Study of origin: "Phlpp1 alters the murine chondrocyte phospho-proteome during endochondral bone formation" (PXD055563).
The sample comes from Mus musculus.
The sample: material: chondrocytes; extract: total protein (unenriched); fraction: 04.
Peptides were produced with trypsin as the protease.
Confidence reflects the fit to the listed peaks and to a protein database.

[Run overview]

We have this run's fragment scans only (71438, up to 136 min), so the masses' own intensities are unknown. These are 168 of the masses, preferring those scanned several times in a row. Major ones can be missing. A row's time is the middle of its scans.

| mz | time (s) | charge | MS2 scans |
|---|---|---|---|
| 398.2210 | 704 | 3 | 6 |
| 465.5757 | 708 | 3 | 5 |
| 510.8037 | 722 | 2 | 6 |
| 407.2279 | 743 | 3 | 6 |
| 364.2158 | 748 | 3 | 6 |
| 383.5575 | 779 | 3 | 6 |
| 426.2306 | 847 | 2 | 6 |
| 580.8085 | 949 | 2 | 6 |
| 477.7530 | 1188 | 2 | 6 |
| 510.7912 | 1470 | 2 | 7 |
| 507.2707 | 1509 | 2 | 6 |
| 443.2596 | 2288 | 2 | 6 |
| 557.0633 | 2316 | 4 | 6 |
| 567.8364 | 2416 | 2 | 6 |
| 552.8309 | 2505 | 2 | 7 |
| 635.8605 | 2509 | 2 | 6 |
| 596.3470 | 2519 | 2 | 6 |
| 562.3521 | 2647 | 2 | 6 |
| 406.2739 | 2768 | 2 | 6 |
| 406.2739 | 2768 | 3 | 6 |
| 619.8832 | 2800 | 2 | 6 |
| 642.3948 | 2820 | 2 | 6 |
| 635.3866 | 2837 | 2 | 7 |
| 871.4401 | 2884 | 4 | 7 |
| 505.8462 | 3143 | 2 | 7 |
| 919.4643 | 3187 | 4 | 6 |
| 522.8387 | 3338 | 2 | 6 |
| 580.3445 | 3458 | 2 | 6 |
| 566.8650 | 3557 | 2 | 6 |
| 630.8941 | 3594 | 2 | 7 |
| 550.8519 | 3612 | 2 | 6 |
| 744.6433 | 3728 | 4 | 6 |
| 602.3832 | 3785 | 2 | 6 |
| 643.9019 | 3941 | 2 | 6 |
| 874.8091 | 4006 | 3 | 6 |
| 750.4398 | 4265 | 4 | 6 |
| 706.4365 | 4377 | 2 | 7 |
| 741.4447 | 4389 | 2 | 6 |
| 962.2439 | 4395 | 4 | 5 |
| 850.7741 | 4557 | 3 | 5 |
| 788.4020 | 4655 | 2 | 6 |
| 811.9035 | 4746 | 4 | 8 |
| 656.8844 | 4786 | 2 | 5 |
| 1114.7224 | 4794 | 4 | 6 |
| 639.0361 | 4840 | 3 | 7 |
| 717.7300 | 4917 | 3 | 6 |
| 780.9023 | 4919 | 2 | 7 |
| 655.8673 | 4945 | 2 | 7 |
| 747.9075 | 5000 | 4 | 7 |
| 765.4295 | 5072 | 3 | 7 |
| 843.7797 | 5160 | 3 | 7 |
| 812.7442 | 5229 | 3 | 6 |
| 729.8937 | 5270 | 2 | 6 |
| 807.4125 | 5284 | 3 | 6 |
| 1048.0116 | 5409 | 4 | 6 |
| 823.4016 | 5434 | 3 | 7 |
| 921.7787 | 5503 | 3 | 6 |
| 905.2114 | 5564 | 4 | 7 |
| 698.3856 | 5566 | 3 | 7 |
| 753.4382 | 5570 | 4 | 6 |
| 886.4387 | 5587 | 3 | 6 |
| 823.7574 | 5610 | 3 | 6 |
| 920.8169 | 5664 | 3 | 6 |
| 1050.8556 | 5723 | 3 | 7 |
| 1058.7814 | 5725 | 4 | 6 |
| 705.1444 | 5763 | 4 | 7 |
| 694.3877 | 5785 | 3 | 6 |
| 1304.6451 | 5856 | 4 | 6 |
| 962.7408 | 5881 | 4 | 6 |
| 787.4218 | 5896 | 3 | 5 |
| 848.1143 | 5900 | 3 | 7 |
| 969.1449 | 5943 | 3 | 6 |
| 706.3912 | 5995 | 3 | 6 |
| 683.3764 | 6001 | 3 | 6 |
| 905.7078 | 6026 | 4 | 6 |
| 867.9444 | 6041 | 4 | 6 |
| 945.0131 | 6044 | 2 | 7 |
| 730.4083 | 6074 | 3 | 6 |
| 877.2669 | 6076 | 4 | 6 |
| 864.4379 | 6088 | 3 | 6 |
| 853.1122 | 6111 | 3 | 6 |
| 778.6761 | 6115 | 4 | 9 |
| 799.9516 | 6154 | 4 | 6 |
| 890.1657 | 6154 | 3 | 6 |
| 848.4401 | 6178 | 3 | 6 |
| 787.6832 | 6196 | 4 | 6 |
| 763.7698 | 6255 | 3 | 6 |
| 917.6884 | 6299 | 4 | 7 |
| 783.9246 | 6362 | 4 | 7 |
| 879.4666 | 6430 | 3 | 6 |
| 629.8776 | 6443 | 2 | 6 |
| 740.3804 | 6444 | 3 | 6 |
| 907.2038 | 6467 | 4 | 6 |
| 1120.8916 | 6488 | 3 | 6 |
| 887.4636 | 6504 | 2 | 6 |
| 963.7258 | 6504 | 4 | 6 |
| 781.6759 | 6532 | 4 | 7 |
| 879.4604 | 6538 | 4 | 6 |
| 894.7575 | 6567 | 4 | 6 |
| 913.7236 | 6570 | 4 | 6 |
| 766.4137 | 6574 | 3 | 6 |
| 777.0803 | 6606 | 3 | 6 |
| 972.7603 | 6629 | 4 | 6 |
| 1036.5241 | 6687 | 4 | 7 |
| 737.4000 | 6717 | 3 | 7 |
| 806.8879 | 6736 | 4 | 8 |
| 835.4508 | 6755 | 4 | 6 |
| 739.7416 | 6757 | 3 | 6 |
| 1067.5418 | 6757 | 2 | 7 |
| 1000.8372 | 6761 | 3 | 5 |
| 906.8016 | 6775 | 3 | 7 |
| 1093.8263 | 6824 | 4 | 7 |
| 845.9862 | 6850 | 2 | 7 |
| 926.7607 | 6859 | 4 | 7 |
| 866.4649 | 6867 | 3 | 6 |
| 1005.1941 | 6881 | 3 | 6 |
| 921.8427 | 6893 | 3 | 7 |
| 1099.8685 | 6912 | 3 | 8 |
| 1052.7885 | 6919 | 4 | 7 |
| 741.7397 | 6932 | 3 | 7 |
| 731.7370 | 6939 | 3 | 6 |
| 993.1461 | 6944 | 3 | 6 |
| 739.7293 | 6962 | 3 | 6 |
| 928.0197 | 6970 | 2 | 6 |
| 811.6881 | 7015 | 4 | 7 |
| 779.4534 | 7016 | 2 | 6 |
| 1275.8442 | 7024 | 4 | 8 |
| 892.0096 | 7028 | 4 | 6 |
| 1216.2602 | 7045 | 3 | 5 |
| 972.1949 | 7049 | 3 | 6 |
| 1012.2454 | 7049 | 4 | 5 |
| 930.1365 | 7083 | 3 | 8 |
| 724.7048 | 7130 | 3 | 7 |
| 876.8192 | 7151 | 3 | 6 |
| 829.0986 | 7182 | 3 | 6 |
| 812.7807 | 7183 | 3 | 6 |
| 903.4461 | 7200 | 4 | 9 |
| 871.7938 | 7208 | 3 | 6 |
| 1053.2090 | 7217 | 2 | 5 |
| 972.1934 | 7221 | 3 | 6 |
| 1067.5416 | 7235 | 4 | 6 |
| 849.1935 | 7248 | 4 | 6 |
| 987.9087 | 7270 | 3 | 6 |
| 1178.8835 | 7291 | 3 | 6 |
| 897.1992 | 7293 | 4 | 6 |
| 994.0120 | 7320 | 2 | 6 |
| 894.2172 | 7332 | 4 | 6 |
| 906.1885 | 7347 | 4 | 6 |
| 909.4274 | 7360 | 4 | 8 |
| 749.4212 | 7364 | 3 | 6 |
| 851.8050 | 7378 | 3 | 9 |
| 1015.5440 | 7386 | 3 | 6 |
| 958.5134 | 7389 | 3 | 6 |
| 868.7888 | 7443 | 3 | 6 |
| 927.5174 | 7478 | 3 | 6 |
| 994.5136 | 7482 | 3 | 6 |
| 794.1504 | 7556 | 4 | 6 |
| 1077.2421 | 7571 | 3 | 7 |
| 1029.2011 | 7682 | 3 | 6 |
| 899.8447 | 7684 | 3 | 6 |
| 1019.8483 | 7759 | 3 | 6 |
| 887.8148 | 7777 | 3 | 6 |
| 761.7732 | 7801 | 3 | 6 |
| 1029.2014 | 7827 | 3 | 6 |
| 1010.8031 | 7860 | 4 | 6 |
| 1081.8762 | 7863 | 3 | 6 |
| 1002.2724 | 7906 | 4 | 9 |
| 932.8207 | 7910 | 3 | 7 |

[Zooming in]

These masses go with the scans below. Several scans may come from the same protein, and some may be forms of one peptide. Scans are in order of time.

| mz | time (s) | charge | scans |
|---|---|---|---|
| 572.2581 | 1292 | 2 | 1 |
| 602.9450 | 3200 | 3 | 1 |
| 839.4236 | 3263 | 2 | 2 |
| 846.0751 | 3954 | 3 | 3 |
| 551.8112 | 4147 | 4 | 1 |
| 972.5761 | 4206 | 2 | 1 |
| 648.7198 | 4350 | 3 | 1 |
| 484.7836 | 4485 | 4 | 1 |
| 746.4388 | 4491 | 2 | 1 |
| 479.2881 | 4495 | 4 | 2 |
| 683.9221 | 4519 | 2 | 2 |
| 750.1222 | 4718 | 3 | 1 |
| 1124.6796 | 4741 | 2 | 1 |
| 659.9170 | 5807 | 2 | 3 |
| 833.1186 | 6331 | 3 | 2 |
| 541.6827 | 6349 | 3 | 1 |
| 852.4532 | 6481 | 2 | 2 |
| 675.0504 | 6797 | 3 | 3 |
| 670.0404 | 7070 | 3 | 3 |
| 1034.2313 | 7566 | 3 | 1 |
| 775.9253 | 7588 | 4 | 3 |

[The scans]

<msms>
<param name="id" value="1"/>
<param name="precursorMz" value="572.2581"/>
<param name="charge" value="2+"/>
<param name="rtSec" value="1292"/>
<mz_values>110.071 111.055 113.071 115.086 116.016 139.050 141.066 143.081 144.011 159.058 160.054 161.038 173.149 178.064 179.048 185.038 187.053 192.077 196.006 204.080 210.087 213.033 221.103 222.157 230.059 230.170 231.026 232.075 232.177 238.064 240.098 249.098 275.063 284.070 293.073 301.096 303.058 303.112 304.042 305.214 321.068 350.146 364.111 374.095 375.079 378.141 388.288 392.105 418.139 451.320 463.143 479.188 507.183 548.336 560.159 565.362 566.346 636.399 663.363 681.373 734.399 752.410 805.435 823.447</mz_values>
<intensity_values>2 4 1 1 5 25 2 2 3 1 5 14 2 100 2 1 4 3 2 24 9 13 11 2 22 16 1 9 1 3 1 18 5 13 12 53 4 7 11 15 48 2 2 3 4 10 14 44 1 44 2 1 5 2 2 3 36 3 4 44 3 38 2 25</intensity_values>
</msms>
Fragment ions: 451.320 y1; 566.346 y2; 681.373 y3; 752.410 y4; 823.447 y5; 321.068 b2; 392.105 b3; 463.143 b4; 548.336 y2-H2O; 663.363 y3-H2O; 734.399 y4-H2O; 805.435 y5-H2O; 303.058 b2-H2O; 374.095 b3-H2O; 560.159 b5-H2O; 293.073 a2; 364.111 a3; 115.086 internal AA-CO; 143.081 internal AA; 204.080 internal C[Carbamidomethyl]A-CO; 232.075 internal C[Carbamidomethyl]A; 303.112 internal C[Carbamidomethyl]AA; 418.139 internal C[Carbamidomethyl]AAD; 305.214 cleaved tag
Best match: C[Carbamidomethyl]C[Carbamidomethyl]AADDK[TMTpro], probability 0.99

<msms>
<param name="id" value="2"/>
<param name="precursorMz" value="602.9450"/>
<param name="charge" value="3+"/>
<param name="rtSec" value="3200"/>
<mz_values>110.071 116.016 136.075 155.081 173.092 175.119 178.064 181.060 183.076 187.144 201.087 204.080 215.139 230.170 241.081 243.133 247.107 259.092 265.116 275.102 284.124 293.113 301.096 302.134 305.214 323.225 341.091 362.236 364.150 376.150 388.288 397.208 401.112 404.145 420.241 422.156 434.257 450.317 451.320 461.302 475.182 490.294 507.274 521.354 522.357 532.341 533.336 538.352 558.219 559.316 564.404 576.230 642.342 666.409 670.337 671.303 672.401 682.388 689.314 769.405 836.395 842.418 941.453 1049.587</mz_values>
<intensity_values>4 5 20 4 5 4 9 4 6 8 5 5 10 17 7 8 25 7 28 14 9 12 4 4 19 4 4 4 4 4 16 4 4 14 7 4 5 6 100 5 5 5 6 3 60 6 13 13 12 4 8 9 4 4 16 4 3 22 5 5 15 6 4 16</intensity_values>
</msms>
Fragment ions: 451.320 y1; 522.357 y2; 682.388 y3; 842.418 y4; 293.113 b2; 422.156 b3; 275.102 b2-H2O; 404.145 b3-H2O; 475.182 b4-H2O; 576.230 b5-H2O; 689.314 b6-H2O; 265.116 a2; 155.081 internal AT-H2O; 173.092 internal AT; 183.076 internal EA-H2O; 187.144 internal TL-CO; 201.087 internal EA; 215.139 internal TL; 241.081 internal EE-H2O; 243.133 internal LE; 259.092 internal EE; 284.124 internal EAT-H2O; 302.134 internal EAT; 364.150 internal YEA; 136.075 imm Y; 305.214 cleaved tag
Best match: EYEATLEEC[Carbamidomethyl]C[Carbamidomethyl]AK[TMTpro], probability 0.99

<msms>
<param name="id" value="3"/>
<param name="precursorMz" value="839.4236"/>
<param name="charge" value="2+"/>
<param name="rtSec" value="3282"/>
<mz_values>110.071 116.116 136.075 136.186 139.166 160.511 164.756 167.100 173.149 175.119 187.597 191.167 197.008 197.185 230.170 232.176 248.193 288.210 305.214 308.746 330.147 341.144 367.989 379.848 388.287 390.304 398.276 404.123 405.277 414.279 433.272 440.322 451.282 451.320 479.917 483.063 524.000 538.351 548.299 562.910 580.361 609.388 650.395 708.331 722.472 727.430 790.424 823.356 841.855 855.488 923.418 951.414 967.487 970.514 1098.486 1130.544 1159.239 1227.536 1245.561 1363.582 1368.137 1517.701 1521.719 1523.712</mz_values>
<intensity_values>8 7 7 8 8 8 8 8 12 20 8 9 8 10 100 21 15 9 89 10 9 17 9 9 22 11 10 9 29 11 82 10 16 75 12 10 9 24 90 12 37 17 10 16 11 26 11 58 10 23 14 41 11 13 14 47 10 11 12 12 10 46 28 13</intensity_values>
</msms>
Fragment ions: 451.320 y1; 580.361 y2; 727.430 y3; 855.488 y4; 970.514 y5; 1130.544 y6; 1245.561 y7; 433.272 b1; 548.299 b2; 708.331 b3; 823.356 b4; 951.414 b5; 1098.486 b6; 1227.536 b7; 405.277 a1; 923.418 a5; 404.123 internal C[Carbamidomethyl]DQ; 305.214 cleaved tag
Best match: [TMTpro]-QN[Deamidated]C[Carbamidomethyl]DQFEK[TMTpro], probability 0.99

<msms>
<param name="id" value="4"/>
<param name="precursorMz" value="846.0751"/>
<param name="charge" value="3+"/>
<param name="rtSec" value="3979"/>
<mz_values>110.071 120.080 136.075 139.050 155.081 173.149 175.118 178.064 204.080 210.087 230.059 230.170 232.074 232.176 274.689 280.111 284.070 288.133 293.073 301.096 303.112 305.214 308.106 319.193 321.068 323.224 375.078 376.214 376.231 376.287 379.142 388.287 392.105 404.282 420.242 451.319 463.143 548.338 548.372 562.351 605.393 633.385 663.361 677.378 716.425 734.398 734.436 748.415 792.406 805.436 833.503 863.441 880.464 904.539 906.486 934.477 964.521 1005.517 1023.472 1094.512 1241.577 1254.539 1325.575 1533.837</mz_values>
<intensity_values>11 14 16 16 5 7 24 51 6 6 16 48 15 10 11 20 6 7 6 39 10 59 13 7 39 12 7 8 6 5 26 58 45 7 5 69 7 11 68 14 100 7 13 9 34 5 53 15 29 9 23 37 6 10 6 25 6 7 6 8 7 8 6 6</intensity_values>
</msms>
Relative to scan 1, this peptide measures about 1392.70 Da heavier. Shared peaks include that scan's b2, b3, b4 and y1.
Fragment ions: 451.319 y1; 548.372 y2; 274.689 y2²⁺; 605.393 y3; 734.436 y4; 833.503 y5; 904.539 y6; 321.068 b2; 392.105 b3; 463.143 b4; 1254.539 b8; 1325.575 b9; 716.425 y4-H2O; 293.073 a2; 303.112 internal C[Carbamidomethyl]AA; 379.142 internal AC[Carbamidomethyl]F; 633.385 internal K[TMTpro]EA; 663.361 internal DDK[TMTpro]; 677.378 internal DK[TMTpro]E; 734.398 internal ADDK[TMTpro]; 748.415 internal DK[TMTpro]EA; 792.406 internal DDK[TMTpro]E; 120.080 imm F; 305.214 cleaved tag
Best match: C[Carbamidomethyl]C[Carbamidomethyl]AADDK[TMTpro]EAC[Carbamidomethyl]FAVEGPK[TMTpro], probability 0.99

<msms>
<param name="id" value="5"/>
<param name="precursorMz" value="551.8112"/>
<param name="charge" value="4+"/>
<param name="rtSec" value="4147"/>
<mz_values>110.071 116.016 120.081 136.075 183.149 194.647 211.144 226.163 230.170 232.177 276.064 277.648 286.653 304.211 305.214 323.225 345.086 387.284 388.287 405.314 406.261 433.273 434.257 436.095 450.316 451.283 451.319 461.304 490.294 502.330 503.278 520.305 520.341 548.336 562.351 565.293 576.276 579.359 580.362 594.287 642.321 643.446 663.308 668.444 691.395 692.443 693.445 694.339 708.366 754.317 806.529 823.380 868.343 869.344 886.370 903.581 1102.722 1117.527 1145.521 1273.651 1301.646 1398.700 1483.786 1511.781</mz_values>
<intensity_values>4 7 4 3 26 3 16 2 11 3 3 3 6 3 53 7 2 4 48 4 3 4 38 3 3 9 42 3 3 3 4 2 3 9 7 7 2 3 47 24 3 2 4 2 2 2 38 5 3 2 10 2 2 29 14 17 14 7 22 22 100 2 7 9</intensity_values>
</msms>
Fragment ions: 451.319 y1; 226.163 y1²⁺; 580.362 y2; 693.445 y3; 806.529 y4; 903.581 y5; 668.444 y6²⁺; 434.257 b1; 594.287 b2; 754.317 b3; 869.344 b4; 1301.646 b5; 1398.700 b6; 1511.781 b7; 562.351 y2-H2O; 576.276 b2-H2O; 642.321 b5-H2O²⁺; 406.261 a1; 1273.651 a5; 1483.786 a7; 183.149 internal PL-CO; 211.144 internal PL; 276.064 internal C[Carbamidomethyl]D; 436.095 internal C[Carbamidomethyl]C[Carbamidomethyl]D; 520.341 internal DK[TMTpro]-CO; 548.336 internal DK[TMTpro]; 643.446 internal K[TMTpro]PL; 708.366 internal C[Carbamidomethyl]DK[TMTpro]; 305.214 cleaved tag
Best match: [TMTpro]-EC[Carbamidomethyl]C[Carbamidomethyl]DK[TMTpro]PLLEK[TMTpro], probability 0.99

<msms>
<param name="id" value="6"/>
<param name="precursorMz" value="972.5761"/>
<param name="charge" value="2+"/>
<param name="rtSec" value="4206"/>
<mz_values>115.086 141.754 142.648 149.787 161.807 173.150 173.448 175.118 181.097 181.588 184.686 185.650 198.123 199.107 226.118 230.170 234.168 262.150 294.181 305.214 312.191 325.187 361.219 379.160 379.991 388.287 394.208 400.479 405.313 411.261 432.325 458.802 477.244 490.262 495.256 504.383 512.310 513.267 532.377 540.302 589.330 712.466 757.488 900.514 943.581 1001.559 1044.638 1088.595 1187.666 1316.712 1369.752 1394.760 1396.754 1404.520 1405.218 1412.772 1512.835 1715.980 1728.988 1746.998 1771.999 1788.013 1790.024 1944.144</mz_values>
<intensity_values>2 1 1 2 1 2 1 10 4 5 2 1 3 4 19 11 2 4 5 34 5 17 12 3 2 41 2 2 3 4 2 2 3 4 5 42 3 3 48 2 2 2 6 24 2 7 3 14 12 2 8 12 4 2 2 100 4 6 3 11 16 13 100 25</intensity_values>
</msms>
Fragment ions: 175.118 y1; 262.150 y2; 361.219 y3; 490.262 y4; 589.330 y5; 900.514 y8; 1001.559 y9; 1088.595 y10; 1187.666 y11; 1412.772 y13; 532.377 b2; 757.488 b4; 943.581 b6; 1044.638 b7; 1394.760 y13-H2O; 405.313 a1; 504.383 a2; 1944.144 parent; 181.097 internal TP-H2O; 198.123 internal PQ-CO; 199.107 internal TP; 226.118 internal PQ; 294.181 internal PTL-H2O; 312.191 internal PTL; 325.187 internal VPQ; 411.261 internal PTLV; 513.267 internal PQVST; 540.302 internal PTLVE; 305.214 cleaved tag
Best match: K[TMTpro]VPQVSTPTLVEVSR, probability 0.60 / [TMTpro]-KVPQVSTPTLVEVSR, probability 0.40

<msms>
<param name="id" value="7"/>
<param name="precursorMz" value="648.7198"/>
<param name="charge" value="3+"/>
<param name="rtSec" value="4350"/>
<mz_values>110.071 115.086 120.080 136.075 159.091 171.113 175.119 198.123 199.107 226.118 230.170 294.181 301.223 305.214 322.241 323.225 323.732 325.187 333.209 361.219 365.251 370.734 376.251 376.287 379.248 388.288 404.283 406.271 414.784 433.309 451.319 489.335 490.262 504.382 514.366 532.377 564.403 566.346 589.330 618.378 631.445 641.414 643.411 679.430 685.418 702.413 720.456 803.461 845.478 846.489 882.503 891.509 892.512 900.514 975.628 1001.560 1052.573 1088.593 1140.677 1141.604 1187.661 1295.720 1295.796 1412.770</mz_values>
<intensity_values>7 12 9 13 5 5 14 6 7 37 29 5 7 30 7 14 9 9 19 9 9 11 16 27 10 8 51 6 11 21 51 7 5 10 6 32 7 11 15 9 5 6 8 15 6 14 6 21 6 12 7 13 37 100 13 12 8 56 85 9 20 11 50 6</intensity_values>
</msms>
Fragment ions: 175.119 y1; 361.219 y3; 490.262 y4; 589.330 y5; 702.413 y6; 803.461 y7; 900.514 y8; 1001.560 y9; 1088.593 y10; 1187.661 y11; 1412.770 y13; 433.309 b1; 532.377 b2; 379.248 b4²⁺; 882.503 y8-H2O; 514.366 b2-H2O; 370.734 b4-NH3²⁺; 504.382 a2; 325.187 internal VPQ; 305.214 cleaved tag
Best match: [TMTpro]-KVPQVSTPTLVEVSR, probability 0.75 / K[TMTpro]VPQVSTPTLVEVSR, probability 0.25

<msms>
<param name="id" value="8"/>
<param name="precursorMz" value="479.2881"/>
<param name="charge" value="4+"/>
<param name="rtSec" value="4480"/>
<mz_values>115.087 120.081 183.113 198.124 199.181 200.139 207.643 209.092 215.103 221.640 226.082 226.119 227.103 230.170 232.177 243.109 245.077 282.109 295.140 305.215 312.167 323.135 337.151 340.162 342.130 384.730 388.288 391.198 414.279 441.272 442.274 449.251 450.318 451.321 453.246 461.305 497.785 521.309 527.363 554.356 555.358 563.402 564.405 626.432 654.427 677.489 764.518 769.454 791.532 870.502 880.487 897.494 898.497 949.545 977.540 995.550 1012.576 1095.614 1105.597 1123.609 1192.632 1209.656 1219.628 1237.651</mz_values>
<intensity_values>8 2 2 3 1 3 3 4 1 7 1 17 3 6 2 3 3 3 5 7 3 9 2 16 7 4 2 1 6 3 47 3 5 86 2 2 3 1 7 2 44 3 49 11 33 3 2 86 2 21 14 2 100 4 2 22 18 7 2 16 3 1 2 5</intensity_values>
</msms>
Fragment ions: 451.321 y1; 564.405 y2; 677.489 y3; 791.532 y4; 442.274 b1; 221.640 b1²⁺; 555.358 b2; 654.427 b3; 769.454 b4; 898.497 b5; 995.550 b6; 1123.609 b7; 1237.651 b8; 880.487 b5-H2O; 977.540 b6-H2O; 1105.597 b7-H2O; 414.279 a1; 527.363 a2; 626.432 a3; 870.502 a5; 1095.614 a7; 1209.656 a8; 198.124 internal PQ-CO; 209.092 internal EP-H2O; 215.103 internal VD; 226.119 internal PQ; 227.103 internal EP; 243.109 internal QN; 245.077 internal DE; 340.162 internal PQN; 342.130 internal DEP; 453.246 internal PQNL; 305.215 cleaved tag
Best match: [TMTpro]-HLVDEPQNLIK[TMTpro], probability 0.99

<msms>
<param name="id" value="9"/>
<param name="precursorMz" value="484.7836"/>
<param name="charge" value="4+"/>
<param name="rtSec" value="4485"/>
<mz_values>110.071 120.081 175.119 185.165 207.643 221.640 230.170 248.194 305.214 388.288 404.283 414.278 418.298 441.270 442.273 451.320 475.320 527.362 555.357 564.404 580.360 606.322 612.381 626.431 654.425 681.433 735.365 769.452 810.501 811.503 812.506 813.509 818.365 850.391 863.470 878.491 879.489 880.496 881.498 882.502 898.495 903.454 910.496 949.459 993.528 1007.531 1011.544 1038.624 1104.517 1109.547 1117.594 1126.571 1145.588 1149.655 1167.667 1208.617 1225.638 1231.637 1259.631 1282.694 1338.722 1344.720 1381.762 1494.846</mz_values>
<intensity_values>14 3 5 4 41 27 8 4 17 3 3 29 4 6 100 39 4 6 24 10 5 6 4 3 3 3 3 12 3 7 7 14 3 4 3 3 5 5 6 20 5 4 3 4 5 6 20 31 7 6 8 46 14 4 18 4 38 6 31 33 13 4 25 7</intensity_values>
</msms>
Fragment ions: no ion series assigned
Best match: no confident match

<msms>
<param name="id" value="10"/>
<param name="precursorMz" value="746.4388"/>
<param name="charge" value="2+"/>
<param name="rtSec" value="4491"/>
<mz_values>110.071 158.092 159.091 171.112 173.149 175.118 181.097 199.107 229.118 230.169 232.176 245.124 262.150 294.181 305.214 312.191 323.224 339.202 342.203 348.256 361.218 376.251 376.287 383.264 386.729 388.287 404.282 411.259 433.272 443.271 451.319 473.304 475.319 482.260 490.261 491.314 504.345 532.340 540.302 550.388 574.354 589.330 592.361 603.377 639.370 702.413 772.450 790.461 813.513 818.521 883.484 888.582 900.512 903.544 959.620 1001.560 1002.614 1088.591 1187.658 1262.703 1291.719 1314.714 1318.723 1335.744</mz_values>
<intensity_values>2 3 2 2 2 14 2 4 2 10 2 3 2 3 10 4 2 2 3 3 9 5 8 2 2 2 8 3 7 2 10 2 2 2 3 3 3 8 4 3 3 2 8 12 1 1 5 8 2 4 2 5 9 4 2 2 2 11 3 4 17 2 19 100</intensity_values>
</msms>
Fragment ions: 175.118 y1; 262.150 y2; 361.218 y3; 490.261 y4; 589.330 y5; 702.413 y6; 900.512 y8; 1001.560 y9; 1088.591 y10; 404.282 b1; 491.314 b2; 592.361 b3; 790.461 b5; 903.544 b6; 1002.614 b7; 158.092 y1-NH3; 245.124 y2-NH3; 883.484 y8-NH3; 473.304 b2-H2O; 574.354 b3-H2O; 772.450 b5-H2O; 376.287 a1; 294.181 internal PTL-H2O; 312.191 internal PTL; 342.203 internal LVE; 411.259 internal PTLV; 540.302 internal PTLVE; 639.370 internal PTLVEV; 305.214 cleaved tag
Best match: [TMTpro]-VSTPTLVEVSR, probability 0.99

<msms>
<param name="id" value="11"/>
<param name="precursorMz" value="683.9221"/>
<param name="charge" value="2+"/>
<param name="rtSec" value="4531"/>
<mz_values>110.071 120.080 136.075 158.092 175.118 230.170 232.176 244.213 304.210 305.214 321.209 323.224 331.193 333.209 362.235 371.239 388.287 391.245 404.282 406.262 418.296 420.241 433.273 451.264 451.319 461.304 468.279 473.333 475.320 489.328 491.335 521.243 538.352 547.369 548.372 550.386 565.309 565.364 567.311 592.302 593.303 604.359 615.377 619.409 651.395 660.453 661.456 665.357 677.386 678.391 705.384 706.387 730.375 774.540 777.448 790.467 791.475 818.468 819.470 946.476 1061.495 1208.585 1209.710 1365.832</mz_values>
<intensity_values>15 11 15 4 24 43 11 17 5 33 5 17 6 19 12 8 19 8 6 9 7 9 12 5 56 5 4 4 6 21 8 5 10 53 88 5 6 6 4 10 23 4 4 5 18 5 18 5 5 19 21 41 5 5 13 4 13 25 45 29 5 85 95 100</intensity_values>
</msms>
Fragment ions: 451.319 y1; 548.372 y2; 661.456 y3; 774.540 y4; 362.235 b1; 433.273 b2; 593.303 b3; 706.387 b4; 819.470 b5; 565.309 a3; 678.391 a4; 791.475 a5; 305.214 cleaved tag
Best match: [TMTpro]-GAC[Carbamidomethyl]LLPK[TMTpro], probability 0.99

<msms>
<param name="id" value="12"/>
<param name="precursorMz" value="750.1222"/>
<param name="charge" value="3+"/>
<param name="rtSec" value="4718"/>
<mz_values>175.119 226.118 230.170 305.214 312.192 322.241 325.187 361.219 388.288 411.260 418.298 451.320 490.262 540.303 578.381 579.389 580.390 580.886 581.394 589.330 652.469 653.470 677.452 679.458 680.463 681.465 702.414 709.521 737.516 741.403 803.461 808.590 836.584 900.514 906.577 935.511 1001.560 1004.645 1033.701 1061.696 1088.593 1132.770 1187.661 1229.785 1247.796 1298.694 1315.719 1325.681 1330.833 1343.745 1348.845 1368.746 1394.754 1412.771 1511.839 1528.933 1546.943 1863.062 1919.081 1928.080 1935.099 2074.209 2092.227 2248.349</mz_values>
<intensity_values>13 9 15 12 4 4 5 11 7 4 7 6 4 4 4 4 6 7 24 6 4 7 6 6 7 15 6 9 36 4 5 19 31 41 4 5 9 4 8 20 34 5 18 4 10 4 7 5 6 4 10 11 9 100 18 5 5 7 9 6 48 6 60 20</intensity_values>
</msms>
Relative to scan 10, this peptide measures about 756.48 Da heavier. The peaks in common include scan 10's y1, y3, y4, y5, y6, y8, y9 and y10. Moved by the same mass: that scan's b2 to 1247.796 (b6 here), b3 to 1348.845 (b7 here), b5 to 1546.943 (b9 here).
Fragment ions: 175.119 y1; 361.219 y3; 490.262 y4; 589.330 y5; 702.414 y6; 803.461 y7; 900.514 y8; 1001.560 y9; 1088.593 y10; 1187.661 y11; 1315.719 y12; 1412.771 y13; 1511.839 y14; 737.516 b1; 836.584 b2; 1061.696 b4; 580.886 b5²⁺; 1247.796 b6; 1348.845 b7; 1546.943 b9; 1298.694 y12-NH3; 1394.754 y13-H2O; 1229.785 b6-H2O; 1330.833 b7-H2O; 1528.933 b9-H2O; 709.521 a1; 808.590 a2; 1033.701 a4; 2248.349 parent; 226.118 internal PQ; 312.192 internal PTL; 325.187 internal VPQ; 411.260 internal PTLV; 540.303 internal PTLVE; 305.214 cleaved tag
Best match: [TMTpro]-K[TMTpro]VPQVSTPTLVEVSR, probability 0.99

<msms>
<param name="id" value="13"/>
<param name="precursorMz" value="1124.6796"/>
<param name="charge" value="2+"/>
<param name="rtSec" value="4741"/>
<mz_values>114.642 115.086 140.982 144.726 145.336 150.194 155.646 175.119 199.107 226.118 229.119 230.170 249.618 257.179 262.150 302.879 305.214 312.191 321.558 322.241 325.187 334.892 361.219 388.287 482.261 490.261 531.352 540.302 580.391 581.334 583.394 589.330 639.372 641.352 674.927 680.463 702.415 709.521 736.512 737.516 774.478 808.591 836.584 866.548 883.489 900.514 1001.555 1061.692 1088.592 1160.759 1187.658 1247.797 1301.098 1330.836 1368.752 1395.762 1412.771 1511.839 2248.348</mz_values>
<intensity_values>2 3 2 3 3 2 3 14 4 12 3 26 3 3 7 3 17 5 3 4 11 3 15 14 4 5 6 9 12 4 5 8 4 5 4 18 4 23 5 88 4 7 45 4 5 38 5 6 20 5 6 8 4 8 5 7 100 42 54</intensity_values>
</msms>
Same neutral mass as scan 12, at another charge and at about the same time. Shared peaks include scan 12's y5, y6, y8, y9, y10, y11, y13 and y14.
Fragment ions: 175.119 y1; 262.150 y2; 361.219 y3; 490.261 y4; 589.330 y5; 702.415 y6; 900.514 y8; 1001.555 y9; 1088.592 y10; 1187.658 y11; 1412.771 y13; 1511.839 y14; 737.516 b1; 836.584 b2; 1061.692 b4; 1160.759 b5; 1247.797 b6; 674.927 b7²⁺; 883.489 y8-NH3; 1330.836 b7-H2O; 709.521 a1; 808.591 a2; 2248.348 parent; 199.107 internal TP; 226.118 internal PQ; 229.119 internal VE; 312.191 internal PTL; 325.187 internal VPQ; 540.302 internal PTLVE; 639.372 internal PTLVEV; 305.214 cleaved tag
Best match: [TMTpro]-K[TMTpro]VPQVSTPTLVEVSR, probability 0.99

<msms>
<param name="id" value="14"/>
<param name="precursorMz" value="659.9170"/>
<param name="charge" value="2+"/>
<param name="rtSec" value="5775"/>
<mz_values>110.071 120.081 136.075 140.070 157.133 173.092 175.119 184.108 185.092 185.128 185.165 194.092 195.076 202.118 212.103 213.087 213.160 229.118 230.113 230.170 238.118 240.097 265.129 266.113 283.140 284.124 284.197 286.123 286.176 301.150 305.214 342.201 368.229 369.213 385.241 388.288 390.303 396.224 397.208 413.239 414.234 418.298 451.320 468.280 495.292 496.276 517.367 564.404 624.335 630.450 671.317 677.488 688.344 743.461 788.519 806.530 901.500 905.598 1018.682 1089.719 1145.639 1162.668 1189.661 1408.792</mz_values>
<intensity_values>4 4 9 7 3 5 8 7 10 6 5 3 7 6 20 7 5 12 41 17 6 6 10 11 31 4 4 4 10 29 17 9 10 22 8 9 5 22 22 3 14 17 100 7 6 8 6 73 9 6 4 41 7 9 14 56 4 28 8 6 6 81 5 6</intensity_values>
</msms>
Fragment ions: 451.320 y1; 564.404 y2; 677.488 y3; 806.530 y4; 905.598 y5; 1018.682 y6; 1089.719 y7; 230.113 b2; 301.150 b3; 414.234 b4; 788.519 y4-H2O; 212.103 b2-H2O; 213.087 b2-NH3; 283.140 b3-H2O; 284.124 b3-NH3; 396.224 b4-H2O; 397.208 b4-NH3; 495.292 b5-H2O; 496.276 b5-NH3; 624.335 b6-H2O; 202.118 a2; 157.133 internal AL-CO; 173.092 internal TA; 185.128 internal AL; 185.165 internal LV-CO; 213.160 internal LV; 229.118 internal VE; 284.197 internal ALV; 286.176 internal TAL; 342.201 internal LVE; 385.241 internal TALV; 413.239 internal ALVE; 305.214 cleaved tag
Best match: QTALVELLK[TMTpro], probability 0.99

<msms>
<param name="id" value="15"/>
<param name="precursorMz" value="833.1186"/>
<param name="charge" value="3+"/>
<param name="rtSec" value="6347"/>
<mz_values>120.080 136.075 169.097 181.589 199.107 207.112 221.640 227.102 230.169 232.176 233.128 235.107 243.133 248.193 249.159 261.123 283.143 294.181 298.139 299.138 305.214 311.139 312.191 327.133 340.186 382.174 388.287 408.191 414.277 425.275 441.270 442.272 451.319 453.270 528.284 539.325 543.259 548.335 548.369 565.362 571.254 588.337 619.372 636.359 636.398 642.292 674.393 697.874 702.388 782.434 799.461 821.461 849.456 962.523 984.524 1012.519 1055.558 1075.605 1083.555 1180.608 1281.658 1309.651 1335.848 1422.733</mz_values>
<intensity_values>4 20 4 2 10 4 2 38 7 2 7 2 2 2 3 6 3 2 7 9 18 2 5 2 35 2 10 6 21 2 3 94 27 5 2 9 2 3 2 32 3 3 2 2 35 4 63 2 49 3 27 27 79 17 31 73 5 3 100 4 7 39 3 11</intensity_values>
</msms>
Fragment ions: 451.319 y1; 565.362 y2; 636.398 y3; 799.461 y4; 962.523 y5; 1075.605 y6; 442.272 b1; 221.640 b1²⁺; 539.325 b2; 702.388 b3; 849.456 b4; 1012.519 b5; 1083.555 b6; 1180.608 b7; 1309.651 b8; 1422.733 b9; 548.335 y2-NH3; 619.372 y3-NH3; 782.434 y4-NH3; 414.277 a1; 674.393 a3; 821.461 a4; 984.524 a5; 1055.558 a6; 1281.658 a8; 169.097 internal AP; 199.107 internal PE-CO; 207.112 internal YA-CO; 227.102 internal PE; 233.128 internal PY-CO; 235.107 internal YA; 243.133 internal EL; 261.123 internal PY; 283.143 internal YF-CO; 298.139 internal APE; 299.138 internal YY-CO; 311.139 internal YF; 327.133 internal YY; 340.186 internal PEL; 382.174 internal FYA; 408.191 internal PYF; 453.270 internal PELL; 571.254 internal PYFY; 642.292 internal PYFYA; 120.080 imm F; 136.075 imm Y; 305.214 cleaved tag
Best match: [TMTpro]-HPYFYAPELLYYANK[TMTpro], probability 0.99

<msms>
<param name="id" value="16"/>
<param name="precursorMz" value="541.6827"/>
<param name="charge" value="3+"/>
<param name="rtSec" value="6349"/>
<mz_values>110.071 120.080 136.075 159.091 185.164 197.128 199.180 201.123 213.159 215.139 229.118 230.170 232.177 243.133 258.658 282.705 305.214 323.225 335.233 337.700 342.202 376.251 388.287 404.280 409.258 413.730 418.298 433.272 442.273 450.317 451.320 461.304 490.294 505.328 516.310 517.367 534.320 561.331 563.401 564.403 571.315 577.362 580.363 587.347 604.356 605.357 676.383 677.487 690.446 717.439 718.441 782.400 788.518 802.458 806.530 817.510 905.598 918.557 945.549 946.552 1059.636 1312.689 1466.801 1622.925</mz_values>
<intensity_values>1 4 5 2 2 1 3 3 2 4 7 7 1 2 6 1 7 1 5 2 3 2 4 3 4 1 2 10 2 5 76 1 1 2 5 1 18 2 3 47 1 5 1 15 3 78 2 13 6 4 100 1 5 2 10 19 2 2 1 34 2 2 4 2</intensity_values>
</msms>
Against scan 14, this peptide measures about 304.21 Da heavier. Recurring here: scan 14's y1, y2, y3, y4 and y5. Moved by the same mass: scan 14's b2 to 534.320, b3 to 605.357, b4 to 718.441.
Fragment ions: 451.320 y1; 564.403 y2; 282.705 y2²⁺; 677.487 y3; 806.530 y4; 905.598 y5; 433.272 b1; 534.320 b2; 605.357 b3; 718.441 b4; 817.510 b5; 946.552 b6; 1059.636 b7; 788.518 y4-H2O; 516.310 b2-H2O; 587.347 b3-H2O; 577.362 a3; 690.446 a4; 918.557 a6; 185.164 internal LV-CO; 201.123 internal VE-CO; 213.159 internal LV; 215.139 internal EL-CO; 229.118 internal VE; 243.133 internal EL; 342.202 internal LVE; 305.214 cleaved tag
Best match: [TMTpro]-QTALVELLK[TMTpro], probability 0.99

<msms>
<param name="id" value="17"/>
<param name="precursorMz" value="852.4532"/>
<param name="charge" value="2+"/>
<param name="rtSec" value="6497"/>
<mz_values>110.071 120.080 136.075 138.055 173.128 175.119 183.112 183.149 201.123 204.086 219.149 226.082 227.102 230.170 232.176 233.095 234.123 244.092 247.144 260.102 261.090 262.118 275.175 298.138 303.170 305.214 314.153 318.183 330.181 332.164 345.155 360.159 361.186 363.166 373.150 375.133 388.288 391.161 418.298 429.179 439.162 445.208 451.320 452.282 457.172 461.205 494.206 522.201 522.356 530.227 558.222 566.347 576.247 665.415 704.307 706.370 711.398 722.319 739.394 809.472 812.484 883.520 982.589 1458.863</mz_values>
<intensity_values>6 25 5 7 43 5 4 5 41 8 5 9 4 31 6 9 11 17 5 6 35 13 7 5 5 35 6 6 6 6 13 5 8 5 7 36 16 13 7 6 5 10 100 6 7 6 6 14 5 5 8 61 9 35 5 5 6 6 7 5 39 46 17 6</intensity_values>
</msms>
Fragment ions: 451.320 y1; 566.347 y2; 665.415 y3; 812.484 y4; 883.520 y5; 982.589 y6; 201.123 b2; 332.164 b3; 461.205 b4; 722.319 b6; 183.112 b2-H2O; 314.153 b3-H2O; 558.222 b5-NH3; 704.307 b6-H2O; 173.128 a2; 219.149 internal FV-CO; 226.082 internal EN-H2O; 233.095 internal ME-CO; 234.123 internal NF-CO; 244.092 internal EN; 247.144 internal FV; 261.090 internal ME; 262.118 internal NF; 318.183 internal FVA; 360.159 internal VME; 361.186 internal NFV; 373.150 internal ENF-H2O; 375.133 internal MEN; 391.161 internal ENF; 522.201 internal MENF; 120.080 imm F; 305.214 cleaved tag
Best match: TVMENFVAFVDK[TMTpro], probability 0.99

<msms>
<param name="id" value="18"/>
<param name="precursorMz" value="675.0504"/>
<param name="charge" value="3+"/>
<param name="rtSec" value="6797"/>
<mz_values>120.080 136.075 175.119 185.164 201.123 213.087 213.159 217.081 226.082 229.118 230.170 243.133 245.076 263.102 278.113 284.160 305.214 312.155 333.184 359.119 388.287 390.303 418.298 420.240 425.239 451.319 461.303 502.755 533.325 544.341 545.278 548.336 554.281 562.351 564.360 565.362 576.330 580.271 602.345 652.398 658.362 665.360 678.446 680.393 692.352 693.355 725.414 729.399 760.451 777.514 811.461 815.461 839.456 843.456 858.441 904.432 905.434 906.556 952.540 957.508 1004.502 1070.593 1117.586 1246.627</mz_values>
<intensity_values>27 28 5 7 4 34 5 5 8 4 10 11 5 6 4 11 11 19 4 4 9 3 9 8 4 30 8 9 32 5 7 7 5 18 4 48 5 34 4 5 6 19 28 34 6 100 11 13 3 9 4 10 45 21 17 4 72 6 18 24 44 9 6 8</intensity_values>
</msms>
Fragment ions: 451.319 y1; 565.362 y2; 678.446 y3; 777.514 y4; 906.556 y5; 420.240 b1; 580.271 b2; 693.355 b3; 905.434 b5; 1004.502 b6; 1117.586 b7; 1246.627 b8; 548.336 y2-NH3; 665.360 a3; 185.164 internal VL-CO; 201.123 internal EV-CO; 213.087 internal PD; 213.159 internal VL; 229.118 internal EV; 243.133 internal LE; 312.155 internal PDV; 425.239 internal IPDV; 554.281 internal PDVLE; 305.214 cleaved tag
Best match: [TMTpro]-DC[Carbamidomethyl]IPDVLEVINK[TMTpro], probability 0.99
Probable second peptide in the scan: [TMTpro]-GVTYNIIVEALQNQR (3+), giving 175.119 y1; 461.303 b2; 545.278 y4; 562.351 b3; 658.362 y5; 725.414 b4; 729.399 y6; 839.456 b5; 858.441 y7; 952.540 b6; 957.508 y8; 1070.593 y9

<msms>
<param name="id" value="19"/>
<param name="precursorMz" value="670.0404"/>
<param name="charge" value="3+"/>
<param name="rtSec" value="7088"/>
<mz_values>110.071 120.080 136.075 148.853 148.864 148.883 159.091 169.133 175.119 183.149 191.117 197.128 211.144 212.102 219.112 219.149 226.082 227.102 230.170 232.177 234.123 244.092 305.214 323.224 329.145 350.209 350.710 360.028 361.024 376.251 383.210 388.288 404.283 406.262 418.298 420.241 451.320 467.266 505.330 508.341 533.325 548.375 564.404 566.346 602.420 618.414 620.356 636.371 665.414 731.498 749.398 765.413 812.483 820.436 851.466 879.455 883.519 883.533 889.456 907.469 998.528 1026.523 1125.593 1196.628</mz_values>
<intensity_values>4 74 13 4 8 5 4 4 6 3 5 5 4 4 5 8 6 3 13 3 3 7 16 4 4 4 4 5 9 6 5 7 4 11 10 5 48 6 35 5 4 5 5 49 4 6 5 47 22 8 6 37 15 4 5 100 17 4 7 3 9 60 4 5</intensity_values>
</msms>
Relative to scan 17, the neutral mass is about 304.21 Da heavier. The peaks in common include that scan's y1, y2, y3, y4 and y5. Shifted by that mass: that scan's b2 to 505.330, b3 to 636.371, b4 to 765.413, b6 to 1026.523.
Fragment ions: 451.320 y1; 566.346 y2; 665.414 y3; 812.483 y4; 883.519 y5; 406.262 b1; 505.330 b2; 636.371 b3; 765.413 b4; 879.455 b5; 1026.523 b6; 1125.593 b7; 1196.628 b8; 851.466 a5; 998.528 a6; 191.117 internal AF-CO; 219.112 internal AF; 226.082 internal EN-H2O; 244.092 internal EN; 120.080 imm F; 305.214 cleaved tag
Best match: [TMTpro]-TVMENFVAFVDK[TMTpro], probability 0.99

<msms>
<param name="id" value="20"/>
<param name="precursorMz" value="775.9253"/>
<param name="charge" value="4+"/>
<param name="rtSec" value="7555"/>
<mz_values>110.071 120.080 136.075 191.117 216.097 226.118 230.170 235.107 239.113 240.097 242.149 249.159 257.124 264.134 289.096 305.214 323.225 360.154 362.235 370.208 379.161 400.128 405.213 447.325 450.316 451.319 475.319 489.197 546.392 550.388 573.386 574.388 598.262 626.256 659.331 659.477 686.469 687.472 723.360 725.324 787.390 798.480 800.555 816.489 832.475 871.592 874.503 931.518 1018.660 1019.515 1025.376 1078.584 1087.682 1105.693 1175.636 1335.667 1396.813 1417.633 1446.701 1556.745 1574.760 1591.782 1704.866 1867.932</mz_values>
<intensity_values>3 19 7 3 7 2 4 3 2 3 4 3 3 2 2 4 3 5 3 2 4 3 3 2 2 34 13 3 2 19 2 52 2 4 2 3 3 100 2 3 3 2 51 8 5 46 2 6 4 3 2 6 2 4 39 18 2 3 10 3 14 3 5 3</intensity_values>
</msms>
Fragment ions: 451.319 y1; 550.388 y2; 816.489 y4; 931.518 y5; 1078.584 y6; 1175.636 y7; 1335.667 y8; 1591.782 y10; 1704.866 y11; 1867.932 y12; 362.235 b1; 475.319 b2; 574.388 b3; 687.472 b4; 800.555 b5; 871.592 b6; 1018.660 b7; 1105.693 b8; 1396.813 b10; 798.480 y4-H2O; 659.331 y8-H2O²⁺; 1446.701 y9-NH3; 723.360 y9-H2O²⁺; 1574.760 y10-NH3; 787.390 y10-H2O²⁺; 1087.682 b8-H2O; 447.325 a2; 546.392 a3; 659.477 a4; 216.097 internal SQ; 235.107 internal FS; 242.149 internal LQ; 257.124 internal QQ; 289.096 internal QC[Carbamidomethyl]; 360.154 internal PFD; 370.208 internal LQQ; 379.161 internal SQY; 405.213 internal QYL; 489.197 internal PFDE; 626.256 internal PFDEH; 725.324 internal PFDEHV; 110.071 imm H; 120.080 imm F; 136.075 imm Y; 305.214 cleaved tag
Best match: [TMTpro]-GLVLIAFSQYLQQC[Carbamidomethyl]PFDEHVK[TMTpro], probability 0.99

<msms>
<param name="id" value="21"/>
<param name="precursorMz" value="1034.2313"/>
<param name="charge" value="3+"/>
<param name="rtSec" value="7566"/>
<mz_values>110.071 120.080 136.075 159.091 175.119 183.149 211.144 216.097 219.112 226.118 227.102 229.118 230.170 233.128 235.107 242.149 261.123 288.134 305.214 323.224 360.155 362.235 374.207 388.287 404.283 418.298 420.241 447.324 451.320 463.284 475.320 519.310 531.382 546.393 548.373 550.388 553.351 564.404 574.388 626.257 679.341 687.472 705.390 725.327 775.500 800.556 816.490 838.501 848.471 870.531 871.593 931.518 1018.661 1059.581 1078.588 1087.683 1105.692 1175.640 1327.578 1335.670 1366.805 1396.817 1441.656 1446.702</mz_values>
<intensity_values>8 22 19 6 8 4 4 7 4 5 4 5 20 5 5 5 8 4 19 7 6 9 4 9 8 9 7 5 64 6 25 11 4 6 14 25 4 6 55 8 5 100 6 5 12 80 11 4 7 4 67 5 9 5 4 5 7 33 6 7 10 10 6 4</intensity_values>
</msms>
Same neutral mass as scan 20, at another charge and at about the same time. Shared peaks include that scan's b10, y1, y2, y4, y5, y6, y7 and y8.
Fragment ions: 451.320 y1; 550.388 y2; 816.490 y4; 931.518 y5; 1078.588 y6; 1175.640 y7; 1335.670 y8; 362.235 b1; 475.320 b2; 574.388 b3; 687.472 b4; 800.556 b5; 871.593 b6; 1018.661 b7; 1105.692 b8; 1396.817 b10; 1446.702 y9-NH3; 1087.683 b8-H2O; 447.324 a2; 546.393 a3; 216.097 internal SQ; 219.112 internal AF; 235.107 internal FS; 242.149 internal LQ; 360.155 internal PFD; 626.257 internal PFDEH; 725.327 internal PFDEHV; 110.071 imm H; 120.080 imm F; 136.075 imm Y; 305.214 cleaved tag
Best match: [TMTpro]-GLVLIAFSQYLQQC[Carbamidomethyl]PFDEHVK[TMTpro], probability 0.99

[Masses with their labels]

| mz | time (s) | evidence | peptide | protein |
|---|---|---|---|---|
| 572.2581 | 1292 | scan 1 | C[Carbamidomethyl]C[Carbamidomethyl]AADDK[TMTpro] | ALB of Bos taurus, a contaminant |
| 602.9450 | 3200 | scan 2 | EYEATLEEC[Carbamidomethyl]C[Carbamidomethyl]AK[TMTpro] | ALB of Bos taurus, a contaminant |
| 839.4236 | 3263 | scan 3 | [TMTpro]-QN[Deamidated]C[Carbamidomethyl]DQFEK[TMTpro] | ALB of Bos taurus, a contaminant |
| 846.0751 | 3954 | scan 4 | C[Carbamidomethyl]C[Carbamidomethyl]AADDK[TMTpro]EAC[Carbamidomethyl]FAVEGPK[TMTpro] | ALB of Bos taurus, a contaminant |
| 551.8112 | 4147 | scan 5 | [TMTpro]-EC[Carbamidomethyl]C[Carbamidomethyl]DK[TMTpro]PLLEK[TMTpro] | ALB of Bos taurus, a contaminant |
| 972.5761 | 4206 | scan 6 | K[TMTpro]VPQVSTPTLVEVSR (site uncertain) | ALB of Bos taurus, a contaminant |
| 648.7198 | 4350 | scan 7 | [TMTpro]-KVPQVSTPTLVEVSR (site uncertain) | ALB of Bos taurus, a contaminant |
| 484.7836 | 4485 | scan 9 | unlabelled | - |
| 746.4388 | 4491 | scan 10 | [TMTpro]-VSTPTLVEVSR | ALB of Bos taurus, a contaminant |
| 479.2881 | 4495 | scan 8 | [TMTpro]-HLVDEPQNLIK[TMTpro] | ALB of Bos taurus, a contaminant |
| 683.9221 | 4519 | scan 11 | [TMTpro]-GAC[Carbamidomethyl]LLPK[TMTpro] | ALB of Bos taurus, a contaminant |
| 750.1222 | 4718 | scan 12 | [TMTpro]-K[TMTpro]VPQVSTPTLVEVSR | ALB of Bos taurus, a contaminant |
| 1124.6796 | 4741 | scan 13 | [TMTpro]-K[TMTpro]VPQVSTPTLVEVSR | ALB of Bos taurus, a contaminant |
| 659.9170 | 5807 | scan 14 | QTALVELLK[TMTpro] | ALB of Bos taurus, a contaminant |
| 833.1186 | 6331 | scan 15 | [TMTpro]-HPYFYAPELLYYANK[TMTpro] | ALB of Bos taurus, a contaminant |
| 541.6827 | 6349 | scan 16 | [TMTpro]-QTALVELLK[TMTpro] | ALB of Bos taurus, a contaminant |
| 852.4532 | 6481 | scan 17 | TVMENFVAFVDK[TMTpro] | ALB of Bos taurus, a contaminant |
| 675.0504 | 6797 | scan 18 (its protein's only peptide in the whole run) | [TMTpro]-DC[Carbamidomethyl]IPDVLEVINK[TMTpro] | Osmr (rests on one peptide) |
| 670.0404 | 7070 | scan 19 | [TMTpro]-TVMENFVAFVDK[TMTpro] | ALB of Bos taurus, a contaminant |
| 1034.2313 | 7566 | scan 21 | [TMTpro]-GLVLIAFSQYLQQC[Carbamidomethyl]PFDEHVK[TMTpro] | ALB of Bos taurus, a contaminant |
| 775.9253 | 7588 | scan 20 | [TMTpro]-GLVLIAFSQYLQQC[Carbamidomethyl]PFDEHVK[TMTpro] | ALB of Bos taurus, a contaminant |

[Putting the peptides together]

- Scans 1, 2, 3, 4, 5, 6, 7, 8, 10, 11, 12, 13, 14, 15, 16, 17, 19, 20 and 21: 13 peptides of Albumin (ALB, P02769, Bos taurus), a common contaminant. These scans cover residues 45-65, 169-183, 198-204, 300-309, 375-386, 402-420, 437-451, 549-557 and 569-597 of its 607 residues.